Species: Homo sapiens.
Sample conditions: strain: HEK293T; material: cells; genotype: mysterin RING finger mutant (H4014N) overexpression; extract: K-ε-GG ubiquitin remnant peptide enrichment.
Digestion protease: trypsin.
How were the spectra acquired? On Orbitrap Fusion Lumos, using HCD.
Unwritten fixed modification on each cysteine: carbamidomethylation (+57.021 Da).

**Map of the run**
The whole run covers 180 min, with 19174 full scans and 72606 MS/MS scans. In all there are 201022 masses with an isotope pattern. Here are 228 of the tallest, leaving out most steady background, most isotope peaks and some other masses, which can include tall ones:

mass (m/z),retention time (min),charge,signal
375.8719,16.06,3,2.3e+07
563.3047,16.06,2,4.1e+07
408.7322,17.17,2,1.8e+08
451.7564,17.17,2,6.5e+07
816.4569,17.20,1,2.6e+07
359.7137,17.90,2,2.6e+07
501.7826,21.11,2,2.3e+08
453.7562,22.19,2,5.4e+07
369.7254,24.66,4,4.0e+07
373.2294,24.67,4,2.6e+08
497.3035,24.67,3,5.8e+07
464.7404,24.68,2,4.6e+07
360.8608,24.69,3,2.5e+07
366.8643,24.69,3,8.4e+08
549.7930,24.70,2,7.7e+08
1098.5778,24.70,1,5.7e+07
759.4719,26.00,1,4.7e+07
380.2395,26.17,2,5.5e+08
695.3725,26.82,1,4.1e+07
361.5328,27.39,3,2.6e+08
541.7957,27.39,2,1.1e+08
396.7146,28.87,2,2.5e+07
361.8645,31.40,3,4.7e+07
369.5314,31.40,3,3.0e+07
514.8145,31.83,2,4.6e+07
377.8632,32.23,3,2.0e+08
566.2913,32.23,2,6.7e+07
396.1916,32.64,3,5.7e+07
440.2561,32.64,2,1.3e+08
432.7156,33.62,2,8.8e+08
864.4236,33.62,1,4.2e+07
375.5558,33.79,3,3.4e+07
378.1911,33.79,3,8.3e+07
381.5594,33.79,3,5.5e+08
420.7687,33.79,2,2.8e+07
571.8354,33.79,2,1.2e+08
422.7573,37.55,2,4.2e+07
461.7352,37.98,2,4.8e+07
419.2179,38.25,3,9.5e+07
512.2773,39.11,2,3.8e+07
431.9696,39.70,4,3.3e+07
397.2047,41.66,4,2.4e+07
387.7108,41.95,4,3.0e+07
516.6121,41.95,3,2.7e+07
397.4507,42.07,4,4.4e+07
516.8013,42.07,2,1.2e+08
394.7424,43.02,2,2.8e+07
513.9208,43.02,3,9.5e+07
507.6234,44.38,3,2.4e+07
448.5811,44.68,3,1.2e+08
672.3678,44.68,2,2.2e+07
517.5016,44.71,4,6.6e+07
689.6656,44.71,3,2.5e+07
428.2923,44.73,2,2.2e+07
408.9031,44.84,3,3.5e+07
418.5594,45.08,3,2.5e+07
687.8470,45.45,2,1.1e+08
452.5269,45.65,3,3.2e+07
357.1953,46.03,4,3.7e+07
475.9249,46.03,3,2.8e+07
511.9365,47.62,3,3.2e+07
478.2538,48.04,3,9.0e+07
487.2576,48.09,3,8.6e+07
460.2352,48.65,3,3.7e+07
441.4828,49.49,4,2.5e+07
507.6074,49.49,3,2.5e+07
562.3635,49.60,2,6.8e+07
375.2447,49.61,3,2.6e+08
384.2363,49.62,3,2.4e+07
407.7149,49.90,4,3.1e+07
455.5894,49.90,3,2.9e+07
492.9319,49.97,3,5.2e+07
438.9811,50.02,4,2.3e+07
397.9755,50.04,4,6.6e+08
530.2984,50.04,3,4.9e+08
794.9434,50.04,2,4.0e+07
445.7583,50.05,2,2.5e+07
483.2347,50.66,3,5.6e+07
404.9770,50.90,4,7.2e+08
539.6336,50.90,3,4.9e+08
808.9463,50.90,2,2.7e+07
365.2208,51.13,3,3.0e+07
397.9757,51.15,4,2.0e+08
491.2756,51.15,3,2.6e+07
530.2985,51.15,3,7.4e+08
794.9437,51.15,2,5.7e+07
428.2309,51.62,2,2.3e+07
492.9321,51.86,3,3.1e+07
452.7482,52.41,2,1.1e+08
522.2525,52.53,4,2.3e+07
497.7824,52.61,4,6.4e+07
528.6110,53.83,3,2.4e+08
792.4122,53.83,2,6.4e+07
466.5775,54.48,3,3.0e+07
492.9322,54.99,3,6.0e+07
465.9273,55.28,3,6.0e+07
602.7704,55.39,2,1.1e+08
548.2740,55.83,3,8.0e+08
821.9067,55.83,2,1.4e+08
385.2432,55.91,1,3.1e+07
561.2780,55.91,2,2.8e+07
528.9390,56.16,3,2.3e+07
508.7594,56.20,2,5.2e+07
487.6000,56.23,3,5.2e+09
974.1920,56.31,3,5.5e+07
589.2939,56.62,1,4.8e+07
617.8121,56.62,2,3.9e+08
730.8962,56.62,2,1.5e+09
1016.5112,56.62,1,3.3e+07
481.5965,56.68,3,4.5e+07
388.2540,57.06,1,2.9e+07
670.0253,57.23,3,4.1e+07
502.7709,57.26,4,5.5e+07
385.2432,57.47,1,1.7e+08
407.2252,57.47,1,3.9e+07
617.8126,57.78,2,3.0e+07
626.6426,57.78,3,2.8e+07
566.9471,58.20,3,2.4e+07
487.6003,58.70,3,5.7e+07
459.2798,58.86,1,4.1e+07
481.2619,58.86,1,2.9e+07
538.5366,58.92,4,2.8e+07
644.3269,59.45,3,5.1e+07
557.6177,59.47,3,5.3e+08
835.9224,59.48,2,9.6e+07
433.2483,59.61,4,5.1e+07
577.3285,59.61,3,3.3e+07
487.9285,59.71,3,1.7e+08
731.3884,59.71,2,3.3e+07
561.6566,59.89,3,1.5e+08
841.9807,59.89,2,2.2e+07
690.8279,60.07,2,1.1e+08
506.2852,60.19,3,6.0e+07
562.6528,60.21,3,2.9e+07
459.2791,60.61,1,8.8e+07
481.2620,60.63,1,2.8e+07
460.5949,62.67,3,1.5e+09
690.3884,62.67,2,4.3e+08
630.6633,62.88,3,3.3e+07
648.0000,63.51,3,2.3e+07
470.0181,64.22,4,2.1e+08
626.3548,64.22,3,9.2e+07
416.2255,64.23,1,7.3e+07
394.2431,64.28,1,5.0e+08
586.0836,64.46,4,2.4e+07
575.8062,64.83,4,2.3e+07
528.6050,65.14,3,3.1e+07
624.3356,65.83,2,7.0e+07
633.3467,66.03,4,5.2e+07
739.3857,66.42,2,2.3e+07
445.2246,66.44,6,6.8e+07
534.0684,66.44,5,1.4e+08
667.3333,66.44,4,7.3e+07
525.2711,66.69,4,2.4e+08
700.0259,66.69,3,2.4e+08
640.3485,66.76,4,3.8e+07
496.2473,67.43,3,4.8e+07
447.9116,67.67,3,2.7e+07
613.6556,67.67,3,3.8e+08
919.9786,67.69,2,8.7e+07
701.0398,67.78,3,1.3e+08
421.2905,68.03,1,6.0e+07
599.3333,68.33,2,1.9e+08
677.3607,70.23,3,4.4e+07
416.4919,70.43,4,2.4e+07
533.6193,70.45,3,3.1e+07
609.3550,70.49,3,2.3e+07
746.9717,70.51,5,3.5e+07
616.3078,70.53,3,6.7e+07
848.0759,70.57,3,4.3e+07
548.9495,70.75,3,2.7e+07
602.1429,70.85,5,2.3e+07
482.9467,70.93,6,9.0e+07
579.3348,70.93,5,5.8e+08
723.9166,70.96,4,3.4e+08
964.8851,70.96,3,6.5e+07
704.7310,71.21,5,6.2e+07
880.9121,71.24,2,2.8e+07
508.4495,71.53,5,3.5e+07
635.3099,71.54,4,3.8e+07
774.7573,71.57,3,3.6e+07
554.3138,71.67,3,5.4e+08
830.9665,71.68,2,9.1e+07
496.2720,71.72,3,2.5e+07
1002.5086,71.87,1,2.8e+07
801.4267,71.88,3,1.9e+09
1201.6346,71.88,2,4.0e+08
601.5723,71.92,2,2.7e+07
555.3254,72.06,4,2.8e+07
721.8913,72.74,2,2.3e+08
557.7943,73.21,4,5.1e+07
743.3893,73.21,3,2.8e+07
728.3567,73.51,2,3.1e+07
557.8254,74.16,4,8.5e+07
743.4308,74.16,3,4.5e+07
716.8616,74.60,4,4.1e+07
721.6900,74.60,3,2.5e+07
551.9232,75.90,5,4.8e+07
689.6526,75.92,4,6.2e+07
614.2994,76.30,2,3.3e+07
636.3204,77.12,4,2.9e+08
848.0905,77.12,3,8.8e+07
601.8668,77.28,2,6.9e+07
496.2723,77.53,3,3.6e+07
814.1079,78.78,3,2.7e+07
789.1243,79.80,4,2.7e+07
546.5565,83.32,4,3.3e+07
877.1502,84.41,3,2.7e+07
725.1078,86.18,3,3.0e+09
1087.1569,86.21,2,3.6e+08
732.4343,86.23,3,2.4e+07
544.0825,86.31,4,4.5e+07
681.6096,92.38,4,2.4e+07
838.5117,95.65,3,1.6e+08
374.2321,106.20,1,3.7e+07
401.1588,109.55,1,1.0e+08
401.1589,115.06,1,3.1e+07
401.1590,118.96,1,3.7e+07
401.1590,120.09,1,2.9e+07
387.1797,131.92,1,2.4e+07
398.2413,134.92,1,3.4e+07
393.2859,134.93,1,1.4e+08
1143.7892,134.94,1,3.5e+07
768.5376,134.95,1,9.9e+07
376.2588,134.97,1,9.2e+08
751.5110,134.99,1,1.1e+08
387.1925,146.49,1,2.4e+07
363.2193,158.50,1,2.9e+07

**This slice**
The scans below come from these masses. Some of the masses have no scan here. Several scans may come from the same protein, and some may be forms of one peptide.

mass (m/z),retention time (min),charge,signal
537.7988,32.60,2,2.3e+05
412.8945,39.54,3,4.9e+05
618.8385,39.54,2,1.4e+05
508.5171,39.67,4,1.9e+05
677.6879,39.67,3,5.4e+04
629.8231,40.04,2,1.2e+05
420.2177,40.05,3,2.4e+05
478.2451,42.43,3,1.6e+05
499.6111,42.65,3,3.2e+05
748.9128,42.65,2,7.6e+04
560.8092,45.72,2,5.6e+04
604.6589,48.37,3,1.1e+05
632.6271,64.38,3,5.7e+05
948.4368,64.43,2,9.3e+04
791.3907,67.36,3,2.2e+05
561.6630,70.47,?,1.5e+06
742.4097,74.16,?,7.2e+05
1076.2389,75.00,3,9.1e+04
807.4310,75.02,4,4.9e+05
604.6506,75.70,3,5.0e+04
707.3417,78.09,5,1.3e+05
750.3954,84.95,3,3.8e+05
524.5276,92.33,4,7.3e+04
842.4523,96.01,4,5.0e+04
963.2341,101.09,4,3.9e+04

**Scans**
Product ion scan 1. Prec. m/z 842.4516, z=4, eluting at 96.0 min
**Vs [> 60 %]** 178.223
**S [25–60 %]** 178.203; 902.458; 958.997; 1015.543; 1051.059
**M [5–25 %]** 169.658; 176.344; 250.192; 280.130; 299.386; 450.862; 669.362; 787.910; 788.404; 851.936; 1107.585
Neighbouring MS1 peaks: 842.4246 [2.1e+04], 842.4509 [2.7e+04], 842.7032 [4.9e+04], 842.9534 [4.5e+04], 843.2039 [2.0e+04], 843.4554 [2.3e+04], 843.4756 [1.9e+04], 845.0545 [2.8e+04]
Likeliest peptide: VAQGK(+114.04)ALQENLALLTQTLAEREEEVETLR
Match confidence: good
Protein: Centrosome-associated protein CEP250 (CEP250, Q9BV73)
Peak assignments: y16^2+ at 958.997 | y17^2+ at 1015.543 | y15^2+ at 902.458 | y18^2+ at 1051.059 | y14^2+ at 851.936 | y13^2+ 13C at 788.404 | y13^2+ at 787.910 | b6 at 669.362 | y19^2+ at 1107.585

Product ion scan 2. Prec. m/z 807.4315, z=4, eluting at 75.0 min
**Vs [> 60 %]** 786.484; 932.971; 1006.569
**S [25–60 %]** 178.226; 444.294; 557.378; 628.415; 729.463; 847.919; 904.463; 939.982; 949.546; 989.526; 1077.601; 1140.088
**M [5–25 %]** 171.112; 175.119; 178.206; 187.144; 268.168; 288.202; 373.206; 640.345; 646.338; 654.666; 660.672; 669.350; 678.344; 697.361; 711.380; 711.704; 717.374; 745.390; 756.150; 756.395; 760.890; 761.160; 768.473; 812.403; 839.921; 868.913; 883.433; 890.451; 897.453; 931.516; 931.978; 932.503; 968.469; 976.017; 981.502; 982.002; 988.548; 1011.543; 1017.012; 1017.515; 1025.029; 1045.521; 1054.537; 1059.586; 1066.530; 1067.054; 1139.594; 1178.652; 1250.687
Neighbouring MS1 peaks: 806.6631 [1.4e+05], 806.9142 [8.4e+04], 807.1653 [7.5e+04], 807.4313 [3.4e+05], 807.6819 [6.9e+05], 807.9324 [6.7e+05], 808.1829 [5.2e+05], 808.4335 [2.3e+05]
Likeliest peptide: VAPSGGK(+114.04)VTVLTHCNTGALATAGYGTALGVIR
Match confidence: firm
Protein: Methylthioribose-1-phosphate isomerase (MRI1, Q9BV20)
Peak assignments: y8 at 786.484 | y10 at 1006.569 | b18^2+ at 932.971 | y9 at 949.546 | y4 at 444.294 | y5 at 557.378 | y7 at 729.463 | y6 at 628.415 | b23^2+ 13C at 1140.088 | y11 at 1077.601 | b20^2+ at 1025.029 | y12 at 1178.652 | b23^2+ at 1139.594 | b2 at 171.112 | b17^2+ at 897.453 | b21-17^2+ at 1067.054 | y8-18 at 768.473 | b3 at 268.168 | y1 at 175.119 | y11-18 at 1059.586 | y2 at 288.202 | b7 at 711.380 | int PSGGK(+114.04)V at 640.345 | b21^3+ at 717.374

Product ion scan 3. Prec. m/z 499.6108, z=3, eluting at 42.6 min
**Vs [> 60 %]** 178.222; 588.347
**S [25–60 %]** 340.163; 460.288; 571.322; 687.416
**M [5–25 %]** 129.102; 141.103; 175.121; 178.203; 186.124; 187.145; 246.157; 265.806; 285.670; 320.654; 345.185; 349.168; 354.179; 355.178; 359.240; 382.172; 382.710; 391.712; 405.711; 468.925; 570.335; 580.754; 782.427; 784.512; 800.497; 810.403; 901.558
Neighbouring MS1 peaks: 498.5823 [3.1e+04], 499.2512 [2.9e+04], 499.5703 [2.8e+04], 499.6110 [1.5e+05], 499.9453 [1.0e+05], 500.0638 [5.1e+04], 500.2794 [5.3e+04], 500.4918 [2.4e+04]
Likeliest peptide: TK(+114.04)DHTLVQTIAR
Match confidence: firm
Protein: Ribosomal RNA processing protein 1 homolog B (RRP1B, Q14684)
Peak assignments: y5 at 588.347 | y4 at 460.288 | y6 at 687.416 | b5-18^2+ at 340.163 | y5-17 at 571.322 | y7 at 800.497 | b6 at 810.403 | y5-18 at 570.335 | y1 at 175.121 | y3 at 359.240 | y2 at 246.157 | b6^2+ at 405.711 | b5^2+ at 349.168 | y8 at 901.558 | y5-18^2+ at 285.670

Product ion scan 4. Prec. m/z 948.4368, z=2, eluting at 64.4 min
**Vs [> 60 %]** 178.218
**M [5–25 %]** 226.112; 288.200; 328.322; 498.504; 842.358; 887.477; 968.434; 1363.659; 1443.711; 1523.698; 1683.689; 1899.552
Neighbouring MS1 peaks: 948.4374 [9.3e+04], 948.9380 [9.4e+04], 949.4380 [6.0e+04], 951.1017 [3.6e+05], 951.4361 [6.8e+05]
Likeliest peptide: VICCTEDMLEK(+114.04)DLR
Match confidence: good
Protein: Methylthioribose-1-phosphate isomerase (MRI1, Q9BV20)
Peak assignments: y10 at 1363.659 | y12 at 1683.689 | y12^2+ at 842.358 | y11 at 1523.698 | y2 at 288.200

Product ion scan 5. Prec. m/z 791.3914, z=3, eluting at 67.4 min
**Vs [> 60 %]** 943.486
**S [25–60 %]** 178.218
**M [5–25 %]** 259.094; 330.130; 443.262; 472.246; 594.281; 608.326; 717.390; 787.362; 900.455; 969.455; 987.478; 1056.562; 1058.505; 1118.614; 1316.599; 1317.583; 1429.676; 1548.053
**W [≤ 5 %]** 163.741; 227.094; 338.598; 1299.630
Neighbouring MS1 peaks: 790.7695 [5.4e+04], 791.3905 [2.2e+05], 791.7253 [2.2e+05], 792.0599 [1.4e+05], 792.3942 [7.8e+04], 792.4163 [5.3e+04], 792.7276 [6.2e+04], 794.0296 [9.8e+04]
Likeliest peptide: TK(+114.04)VGDGDLSAEEIPENEVSLR
Match confidence: good
Protein: Ribosomal RNA processing protein 1 homolog B (RRP1B, Q14684)
Peak assignments: y8 at 943.486 | y8^2+ at 472.246 | b12 at 1316.599 | b7 at 787.362 | b13 at 1429.676 | b8 at 900.455 | b9 at 987.478 | y6 at 717.390 | int AEE at 330.130 | b3 at 443.262 | b9-18 at 969.455 | b10 at 1058.505 | y9 at 1056.562 | b11^2+ at 594.281 | int EE at 259.094

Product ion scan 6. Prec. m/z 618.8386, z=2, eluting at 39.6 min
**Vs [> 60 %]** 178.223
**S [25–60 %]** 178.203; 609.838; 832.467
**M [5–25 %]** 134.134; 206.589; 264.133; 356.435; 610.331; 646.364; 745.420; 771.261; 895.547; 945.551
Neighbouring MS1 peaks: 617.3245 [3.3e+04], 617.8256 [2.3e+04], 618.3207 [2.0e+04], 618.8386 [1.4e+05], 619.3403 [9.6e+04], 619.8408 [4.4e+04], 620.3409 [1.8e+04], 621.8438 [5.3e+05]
Likeliest peptide: QYISVK(+114.04)TQR
Match confidence: firm
Protein: Ribosomal RNA processing protein 1 homolog B (RRP1B, Q14684)
Peak assignments: y6 at 832.467 | p-18^2+ at 609.838 | y7 at 945.551 | p-17^2+ at 610.331 | a2 at 264.133 | y5 at 745.420 | y4 at 646.364

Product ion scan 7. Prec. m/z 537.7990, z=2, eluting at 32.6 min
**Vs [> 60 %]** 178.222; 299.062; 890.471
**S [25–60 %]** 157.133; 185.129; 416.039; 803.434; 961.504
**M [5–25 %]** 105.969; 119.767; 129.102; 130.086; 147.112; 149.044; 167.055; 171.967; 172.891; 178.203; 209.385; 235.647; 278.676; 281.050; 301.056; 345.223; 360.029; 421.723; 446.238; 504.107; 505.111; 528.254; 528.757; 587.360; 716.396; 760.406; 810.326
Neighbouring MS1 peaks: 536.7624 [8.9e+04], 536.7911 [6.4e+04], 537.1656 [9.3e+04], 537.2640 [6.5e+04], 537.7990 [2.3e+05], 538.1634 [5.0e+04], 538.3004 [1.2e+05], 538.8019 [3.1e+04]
Likeliest peptide: LASSEK(+114.04)GIR
Match confidence: firm
Protein: Ribosomal RNA processing protein 1 homolog B (RRP1B, Q14684)
Peak assignments: y7 at 890.471 | a2 at 157.133 | y8 at 961.504 | y6 at 803.434 | b2 at 185.129 | y5 at 716.396 | y4 at 587.360 | y3 at 345.223

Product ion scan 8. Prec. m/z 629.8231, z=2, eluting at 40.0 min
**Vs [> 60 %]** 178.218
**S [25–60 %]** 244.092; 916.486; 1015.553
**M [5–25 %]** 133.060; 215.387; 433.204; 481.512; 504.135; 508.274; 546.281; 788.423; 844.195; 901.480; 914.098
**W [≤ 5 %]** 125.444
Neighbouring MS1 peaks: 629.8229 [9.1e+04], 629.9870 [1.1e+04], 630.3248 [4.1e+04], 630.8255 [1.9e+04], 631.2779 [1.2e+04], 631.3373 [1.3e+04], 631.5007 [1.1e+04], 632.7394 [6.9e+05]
Likeliest peptide: DQVQK(+114.04)LEER
Match confidence: firm
Protein: Centrosome-associated protein CEP250 (CEP250, Q9BV73)
Peak assignments: b2 at 244.092 | y6 at 916.486 | y7 at 1015.553 | y5 at 788.423 | y4 at 546.281 | y3 at 433.204 | y7^2+ at 508.274

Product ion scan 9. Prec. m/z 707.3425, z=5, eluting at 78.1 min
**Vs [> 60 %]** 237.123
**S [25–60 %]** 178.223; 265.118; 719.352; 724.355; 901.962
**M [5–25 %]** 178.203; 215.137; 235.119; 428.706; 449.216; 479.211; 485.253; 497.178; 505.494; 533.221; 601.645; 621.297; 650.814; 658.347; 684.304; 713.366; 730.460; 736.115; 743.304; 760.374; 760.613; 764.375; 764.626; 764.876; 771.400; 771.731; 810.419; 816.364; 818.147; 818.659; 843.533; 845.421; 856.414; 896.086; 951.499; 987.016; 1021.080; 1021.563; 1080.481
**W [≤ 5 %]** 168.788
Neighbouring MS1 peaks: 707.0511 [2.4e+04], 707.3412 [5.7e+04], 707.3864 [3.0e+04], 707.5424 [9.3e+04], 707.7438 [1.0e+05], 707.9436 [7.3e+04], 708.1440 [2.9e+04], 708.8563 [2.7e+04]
Likeliest peptide: TYVDPHTYEDPNQAVLK(+114.04)FTTEIHPSCVTR
Match confidence: good
Protein: Ephrin type-A receptor 2 (EPHA2, P29317)
Peak assignments: a2 at 237.123 | y6 at 719.352 | b2 at 265.118 | y12^2+ at 724.355 | y14^2+ at 901.962 | y13^2+ at 845.421 | y15^2+ at 951.499 | int PHTYED at 743.304 | int PH at 235.119 | y7 at 856.414 | y14^3+ at 601.645 | y16^2+ at 987.016 | b4 at 479.211 | y8^2+ at 485.253 | y19^3+ at 771.400 | int VDPH at 449.216 | b14^2+ at 816.364 | y11^2+ at 650.814 | y16^3+ at 658.347 | y7^2+ at 428.706

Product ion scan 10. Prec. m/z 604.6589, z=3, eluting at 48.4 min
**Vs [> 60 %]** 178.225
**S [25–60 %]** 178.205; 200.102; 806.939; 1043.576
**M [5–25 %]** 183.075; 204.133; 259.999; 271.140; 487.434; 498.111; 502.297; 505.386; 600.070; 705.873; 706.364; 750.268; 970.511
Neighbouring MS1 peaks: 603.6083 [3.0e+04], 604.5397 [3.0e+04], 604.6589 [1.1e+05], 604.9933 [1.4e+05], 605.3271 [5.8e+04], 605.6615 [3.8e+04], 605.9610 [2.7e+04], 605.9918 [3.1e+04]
Likeliest peptide: AQALQEQGELK(+114.04)VAQGK
Match confidence: good
Protein: Centrosome-associated protein CEP250 (CEP250, Q9BV73)
Peak assignments: b2 at 200.102 | y14^2+ at 806.939 | y9 at 1043.576 | b3 at 271.140 | y12-17^2+ at 706.364 | y12-18^2+ at 705.873 | y5 at 502.297 | b2-17 at 183.075 | y2 at 204.133

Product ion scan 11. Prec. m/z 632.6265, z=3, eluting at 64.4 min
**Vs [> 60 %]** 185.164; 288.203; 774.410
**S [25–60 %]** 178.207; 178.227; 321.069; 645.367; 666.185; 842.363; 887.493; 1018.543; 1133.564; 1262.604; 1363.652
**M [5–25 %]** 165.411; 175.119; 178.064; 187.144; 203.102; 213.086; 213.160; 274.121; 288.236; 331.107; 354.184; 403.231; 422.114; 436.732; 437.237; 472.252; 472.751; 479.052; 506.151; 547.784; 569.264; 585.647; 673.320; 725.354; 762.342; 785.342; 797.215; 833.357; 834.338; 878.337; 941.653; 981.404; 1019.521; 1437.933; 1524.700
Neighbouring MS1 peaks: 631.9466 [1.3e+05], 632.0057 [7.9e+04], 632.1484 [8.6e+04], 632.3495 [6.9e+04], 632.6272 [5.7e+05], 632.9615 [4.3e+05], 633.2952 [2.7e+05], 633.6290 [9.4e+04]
The same neutral mass as scan 4, in a different charge state and at about the same time. Recurring here: scan 4's y2, y10 and y12^2+.
Likeliest peptide: VICCTEDMLEK(+114.04)DLR
Match confidence: firm
Protein: Methylthioribose-1-phosphate isomerase (MRI1, Q9BV20)
Peak assignments: a2 at 185.164 | y5 at 774.410 | y2 at 288.203 | y6 at 887.493 | y10 at 1363.652 | y8 at 1133.564 | y12^2+ at 842.363 | y4 at 645.367 | y7 at 1018.543 | int CC at 321.069 | y9 at 1262.604 | b2 at 213.160 | y3 at 403.231 | y11^2+ at 762.342 | y12-18^2+ at 833.357 | y1 at 175.119 | b7 at 878.337 | int IC at 274.121 | int CCT at 422.114 | y10-18^2+ at 673.320 | int CTED at 506.151

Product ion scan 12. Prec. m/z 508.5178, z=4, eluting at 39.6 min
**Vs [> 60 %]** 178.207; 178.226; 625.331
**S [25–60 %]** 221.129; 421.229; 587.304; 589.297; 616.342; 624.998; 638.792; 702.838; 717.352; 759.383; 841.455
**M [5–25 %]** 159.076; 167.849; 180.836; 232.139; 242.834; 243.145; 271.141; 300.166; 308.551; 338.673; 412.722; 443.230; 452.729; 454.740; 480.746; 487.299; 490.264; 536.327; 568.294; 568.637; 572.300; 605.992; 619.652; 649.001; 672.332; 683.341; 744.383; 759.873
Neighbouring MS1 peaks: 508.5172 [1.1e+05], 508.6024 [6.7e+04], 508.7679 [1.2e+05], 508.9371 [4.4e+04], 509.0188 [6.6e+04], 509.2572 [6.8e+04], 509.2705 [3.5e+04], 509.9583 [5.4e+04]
Likeliest peptide: SALK(+114.04)LKNEEVESERER
Match confidence: good
Protein: Centrosome-associated protein CEP250 (CEP250, Q9BV73)
Peak assignments: y14^3+ 13C at 625.331 | y13^3+ at 587.304 | y14^3+ at 624.998 | y12^2+ at 759.383 | y10^2+ at 638.792 | y11^2+ at 702.838 | b2 at 159.076 | b15^3+ at 619.652 | y7^2+ at 452.729 | y5^2+ at 338.673

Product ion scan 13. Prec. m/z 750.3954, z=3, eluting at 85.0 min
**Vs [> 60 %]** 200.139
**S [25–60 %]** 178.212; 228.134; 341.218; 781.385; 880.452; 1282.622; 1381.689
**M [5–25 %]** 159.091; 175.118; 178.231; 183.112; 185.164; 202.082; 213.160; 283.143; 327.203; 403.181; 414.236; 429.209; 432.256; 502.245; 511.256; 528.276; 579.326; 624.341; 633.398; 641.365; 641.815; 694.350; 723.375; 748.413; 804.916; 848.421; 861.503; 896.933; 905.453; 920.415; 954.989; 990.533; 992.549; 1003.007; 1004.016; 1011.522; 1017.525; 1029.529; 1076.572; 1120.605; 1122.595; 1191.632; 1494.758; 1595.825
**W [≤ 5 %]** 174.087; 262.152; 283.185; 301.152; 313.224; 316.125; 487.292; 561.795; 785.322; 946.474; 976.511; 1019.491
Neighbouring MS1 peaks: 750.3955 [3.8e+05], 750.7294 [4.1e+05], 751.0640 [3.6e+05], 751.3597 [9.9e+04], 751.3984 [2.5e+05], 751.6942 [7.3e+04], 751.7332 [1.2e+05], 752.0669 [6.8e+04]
Likeliest peptide: NILVNSNLVCK(+114.04)VSDFGLSR
Match confidence: firm
Protein: Ephrin type-A receptor 2 (EPHA2, P29317) (or a close relative)
Peak assignments: a2 at 200.139 | y10 at 1282.622 | y7 at 781.385 | b2 at 228.134 | b3 at 341.218 | y11 at 1381.689 | y8 at 880.452 | y5 at 579.326 | y17^2+ at 1011.522 | y16^2+ at 954.989 | y15^2+ at 905.453 | y9 at 1122.595 | y4 at 432.256 | y6 at 694.350 | int NS at 202.082 | int NSNL at 429.209 | y14^2+ at 848.421 | y12 at 1494.758 | b6-17 at 624.341 | int LV-28 at 185.164 | b6 at 641.365 | y10^2+ at 641.815 | y15-17^2+ at 896.933 | y17-17^2+ at 1003.007 | int LVNS at 414.236 | int VCK(+114.04) at 502.245 | int LV at 213.160 | int LVN at 327.203 | y1 at 175.118 | b18-17^2+ at 1029.529 | y13^2+ at 804.916 | y2 at 262.152 | y16-17^2+ at 946.474 | int VNS at 301.152 | int NS-28 at 174.087 | y9^2+ at 561.795 | int NSN at 316.125 | a3 at 313.224

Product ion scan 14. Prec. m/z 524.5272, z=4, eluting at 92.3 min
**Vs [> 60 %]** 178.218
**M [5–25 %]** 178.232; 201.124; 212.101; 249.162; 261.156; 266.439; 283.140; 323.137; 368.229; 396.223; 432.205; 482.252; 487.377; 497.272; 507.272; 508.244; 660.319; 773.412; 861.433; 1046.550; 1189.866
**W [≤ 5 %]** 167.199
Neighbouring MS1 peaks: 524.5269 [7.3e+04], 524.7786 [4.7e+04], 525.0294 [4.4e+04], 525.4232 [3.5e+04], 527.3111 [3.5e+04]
Likeliest peptide: FHFIDIYLDELSK(+114.04)VGGK
Match confidence: good
Protein: Ribosomal RNA processing protein 1 homolog B (RRP1B, Q14684)
Peak assignments: b5 at 660.319 | b3 at 432.205 | b6 at 773.412 | y3 at 261.156 | y9 at 1046.550

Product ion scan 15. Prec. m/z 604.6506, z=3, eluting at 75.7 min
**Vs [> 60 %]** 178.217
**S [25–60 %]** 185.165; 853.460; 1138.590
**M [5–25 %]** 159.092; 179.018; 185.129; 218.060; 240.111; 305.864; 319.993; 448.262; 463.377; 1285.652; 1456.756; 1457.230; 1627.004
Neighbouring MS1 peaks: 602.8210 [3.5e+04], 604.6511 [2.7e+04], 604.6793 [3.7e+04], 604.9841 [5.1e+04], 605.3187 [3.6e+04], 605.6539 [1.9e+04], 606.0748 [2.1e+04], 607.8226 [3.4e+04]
Likeliest peptide: VIGAGEFGEVYK(+114.04)GMLK
Match confidence: good
Protein: Ephrin type-A receptor 2 (EPHA2, P29317)
Peak assignments: y9 at 1138.590 | a2 at 185.165 | y6 at 853.460 | y10 at 1285.652 | y4 at 448.262

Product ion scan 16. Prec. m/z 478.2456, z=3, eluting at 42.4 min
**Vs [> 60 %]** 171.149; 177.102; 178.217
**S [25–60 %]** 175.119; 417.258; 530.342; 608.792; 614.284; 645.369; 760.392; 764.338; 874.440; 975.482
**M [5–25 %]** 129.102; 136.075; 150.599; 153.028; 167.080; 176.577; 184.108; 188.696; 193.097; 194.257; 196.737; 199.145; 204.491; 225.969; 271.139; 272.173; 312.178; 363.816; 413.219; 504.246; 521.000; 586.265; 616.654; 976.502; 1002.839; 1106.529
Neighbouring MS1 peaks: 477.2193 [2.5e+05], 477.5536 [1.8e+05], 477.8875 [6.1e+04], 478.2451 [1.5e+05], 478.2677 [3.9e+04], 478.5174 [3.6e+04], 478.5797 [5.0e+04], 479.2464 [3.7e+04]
Likeliest peptide: VVQMTNDDIK(+114.04)R
Match confidence: firm
Protein: Ephrin type-A receptor 2 (EPHA2, P29317)
Peak assignments: a2 at 171.149 | y7 at 975.482 | y1 at 175.119 | y9-18^2+ at 608.792 | y6 at 874.440 | y4 at 645.369 | y2 at 417.258 | y5 at 760.392 | y3 at 530.342 | y8 at 1106.529 | b2 at 199.145

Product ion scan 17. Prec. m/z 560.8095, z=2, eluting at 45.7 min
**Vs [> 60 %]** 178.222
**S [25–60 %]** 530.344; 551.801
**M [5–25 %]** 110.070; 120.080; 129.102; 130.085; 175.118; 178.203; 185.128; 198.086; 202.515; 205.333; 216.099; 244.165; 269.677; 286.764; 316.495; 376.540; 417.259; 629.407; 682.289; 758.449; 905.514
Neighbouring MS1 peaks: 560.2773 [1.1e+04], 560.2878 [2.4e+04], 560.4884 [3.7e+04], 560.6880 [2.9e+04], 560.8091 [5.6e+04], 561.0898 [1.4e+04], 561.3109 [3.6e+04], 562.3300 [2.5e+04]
Likeliest peptide: QSFEVLK(+114.04)R
Match confidence: firm
Protein: Ribosomal RNA processing protein 1 homolog B (RRP1B, Q14684)
Peak assignments: p-18^2+ at 551.801 | y3 at 530.344 | y6 at 905.514 | F immonium at 120.080 | y2 at 417.259 | y5 at 758.449 | y1 at 175.118 | y4 at 629.407 | b2-18 at 198.086 | b2 at 216.099

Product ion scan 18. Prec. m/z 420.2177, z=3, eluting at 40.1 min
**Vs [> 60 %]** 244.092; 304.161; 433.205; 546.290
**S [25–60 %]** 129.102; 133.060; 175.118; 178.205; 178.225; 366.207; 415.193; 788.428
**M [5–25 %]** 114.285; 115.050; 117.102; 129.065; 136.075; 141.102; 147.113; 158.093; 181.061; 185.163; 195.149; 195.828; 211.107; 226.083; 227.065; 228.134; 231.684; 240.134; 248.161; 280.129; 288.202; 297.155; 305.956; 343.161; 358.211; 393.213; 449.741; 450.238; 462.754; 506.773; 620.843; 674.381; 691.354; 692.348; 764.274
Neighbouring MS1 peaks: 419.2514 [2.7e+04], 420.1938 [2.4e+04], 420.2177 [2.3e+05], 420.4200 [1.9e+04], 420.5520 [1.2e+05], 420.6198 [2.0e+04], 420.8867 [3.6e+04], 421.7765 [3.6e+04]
The same neutral mass as scan 8, at another charge and at about the same time. The peaks in common include scan 8's b2, y3, y4 and y5.
Likeliest peptide: DQVQK(+114.04)LEER
Match confidence: firm
Protein: Centrosome-associated protein CEP250 (CEP250, Q9BV73)
Peak assignments: y3 at 433.205 | b2 at 244.092 | y4 at 546.290 | y2 at 304.161 | y1 at 175.118 | y5 at 788.428 | y3-18 at 415.193 | y6-17^2+ at 450.238 | y6-18^2+ at 449.741 | b2-17 at 227.065 | b2-18 at 226.083 | b3 at 343.161 | int QV at 228.134 | y1-17 at 158.093

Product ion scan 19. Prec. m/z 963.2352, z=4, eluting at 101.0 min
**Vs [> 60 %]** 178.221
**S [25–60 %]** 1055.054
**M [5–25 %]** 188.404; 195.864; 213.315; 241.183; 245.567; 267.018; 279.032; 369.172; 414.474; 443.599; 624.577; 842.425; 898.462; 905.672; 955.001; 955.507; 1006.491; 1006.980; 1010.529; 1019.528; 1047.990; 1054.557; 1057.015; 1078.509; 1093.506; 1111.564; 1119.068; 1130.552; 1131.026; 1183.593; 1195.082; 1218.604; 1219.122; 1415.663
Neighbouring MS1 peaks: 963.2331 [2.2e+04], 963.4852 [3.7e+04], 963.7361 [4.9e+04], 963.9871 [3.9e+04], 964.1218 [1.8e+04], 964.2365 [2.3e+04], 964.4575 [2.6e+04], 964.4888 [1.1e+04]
Likeliest peptide: (-17.03)-QEVKEK(+114.04)EADFLAQEAQLLEELEASHITEQQLR
Match confidence: speculative
Other possibilities: (-17.03)-QEVK(+114.04)EKEADFLAQEAQLLEELEASHITEQQLR (speculative)
The doubt is over which residue is modified.
Protein: Centrosome-associated protein CEP250 (CEP250, Q9BV73), if the peptide is right
Peak assignments for the first candidate: y18^2+ 13C at 1055.054 | y16^2+ 13C at 955.507 | y18^2+ at 1054.557 | y15^2+ at 898.462 | y19^2+ at 1119.068 | y17-17^2+ at 1010.529 | y16^2+ at 955.001 | y21^2+ at 1218.604 | y9 at 1111.564

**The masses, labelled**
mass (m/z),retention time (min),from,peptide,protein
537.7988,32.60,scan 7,LASSEK(+114.04)GIR,RRP1B
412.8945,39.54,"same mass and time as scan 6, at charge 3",QYISVK(+114.04)TQR,RRP1B
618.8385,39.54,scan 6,QYISVK(+114.04)TQR,RRP1B
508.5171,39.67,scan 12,SALK(+114.04)LKNEEVESERER,CEP250
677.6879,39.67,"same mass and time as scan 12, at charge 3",SALK(+114.04)LKNEEVESERER,CEP250
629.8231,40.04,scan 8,DQVQK(+114.04)LEER,CEP250
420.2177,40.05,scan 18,DQVQK(+114.04)LEER,CEP250
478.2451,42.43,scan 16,VVQMTNDDIK(+114.04)R,EPHA2
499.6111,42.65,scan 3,TK(+114.04)DHTLVQTIAR,RRP1B
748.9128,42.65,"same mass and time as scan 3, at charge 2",TK(+114.04)DHTLVQTIAR,RRP1B
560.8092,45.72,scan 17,QSFEVLK(+114.04)R,RRP1B
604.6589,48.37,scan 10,AQALQEQGELK(+114.04)VAQGK,CEP250
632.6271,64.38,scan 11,VICCTEDMLEK(+114.04)DLR,MRI1
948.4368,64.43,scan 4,VICCTEDMLEK(+114.04)DLR,MRI1
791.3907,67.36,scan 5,TK(+114.04)VGDGDLSAEEIPENEVSLR,RRP1B
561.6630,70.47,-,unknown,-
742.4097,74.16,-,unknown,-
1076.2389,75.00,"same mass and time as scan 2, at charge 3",VAPSGGK(+114.04)VTVLTHCNTGALATAGYGTALGVIR,MRI1
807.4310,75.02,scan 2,VAPSGGK(+114.04)VTVLTHCNTGALATAGYGTALGVIR,MRI1
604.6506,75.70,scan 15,VIGAGEFGEVYK(+114.04)GMLK,EPHA2
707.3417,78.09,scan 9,TYVDPHTYEDPNQAVLK(+114.04)FTTEIHPSCVTR,EPHA2
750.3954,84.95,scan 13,NILVNSNLVCK(+114.04)VSDFGLSR,EPHA2 (or a close relative)
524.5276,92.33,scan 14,FHFIDIYLDELSK(+114.04)VGGK,RRP1B
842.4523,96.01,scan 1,VAQGK(+114.04)ALQENLALLTQTLAEREEEVETLR,CEP250
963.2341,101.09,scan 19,(-17.03)-QEVKEK(+114.04)EADFLAQEAQLLEELEASHITEQQLR (only a guess),"CEP250, if the peptide is right"

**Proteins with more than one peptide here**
- Scans 1, 8, 10, 12 and 18: 4 peptides of Centrosome-associated protein CEP250 (CEP250, Q9BV73). These scans cover residues 1264-1272 and 1386-1441 of its 2442 residues. Scan 19 may belong here too.
- Scans 2, 4 and 11: 2 peptides of Methylthioribose-1-phosphate isomerase (MRI1, Q9BV20). These scans cover residues 125-138 and 155-186 of its 369 residues.
- Scans 3, 5, 6, 7, 14 and 17: 6 peptides of Ribosomal RNA processing protein 1 homolog B (RRP1B, Q14684). These scans cover residues 16-24, 33-41, 127-134, 166-182, 203-214 and 237-257 of its 758 residues.
- Scans 9, 13, 15 and 16: 4 peptides of Ephrin type-A receptor 2 (EPHA2, P29317). These scans cover residues 587-615, 618-633, 744-762 and 936-946 of its 976 residues. 1 of the peptides could also come from a close relative.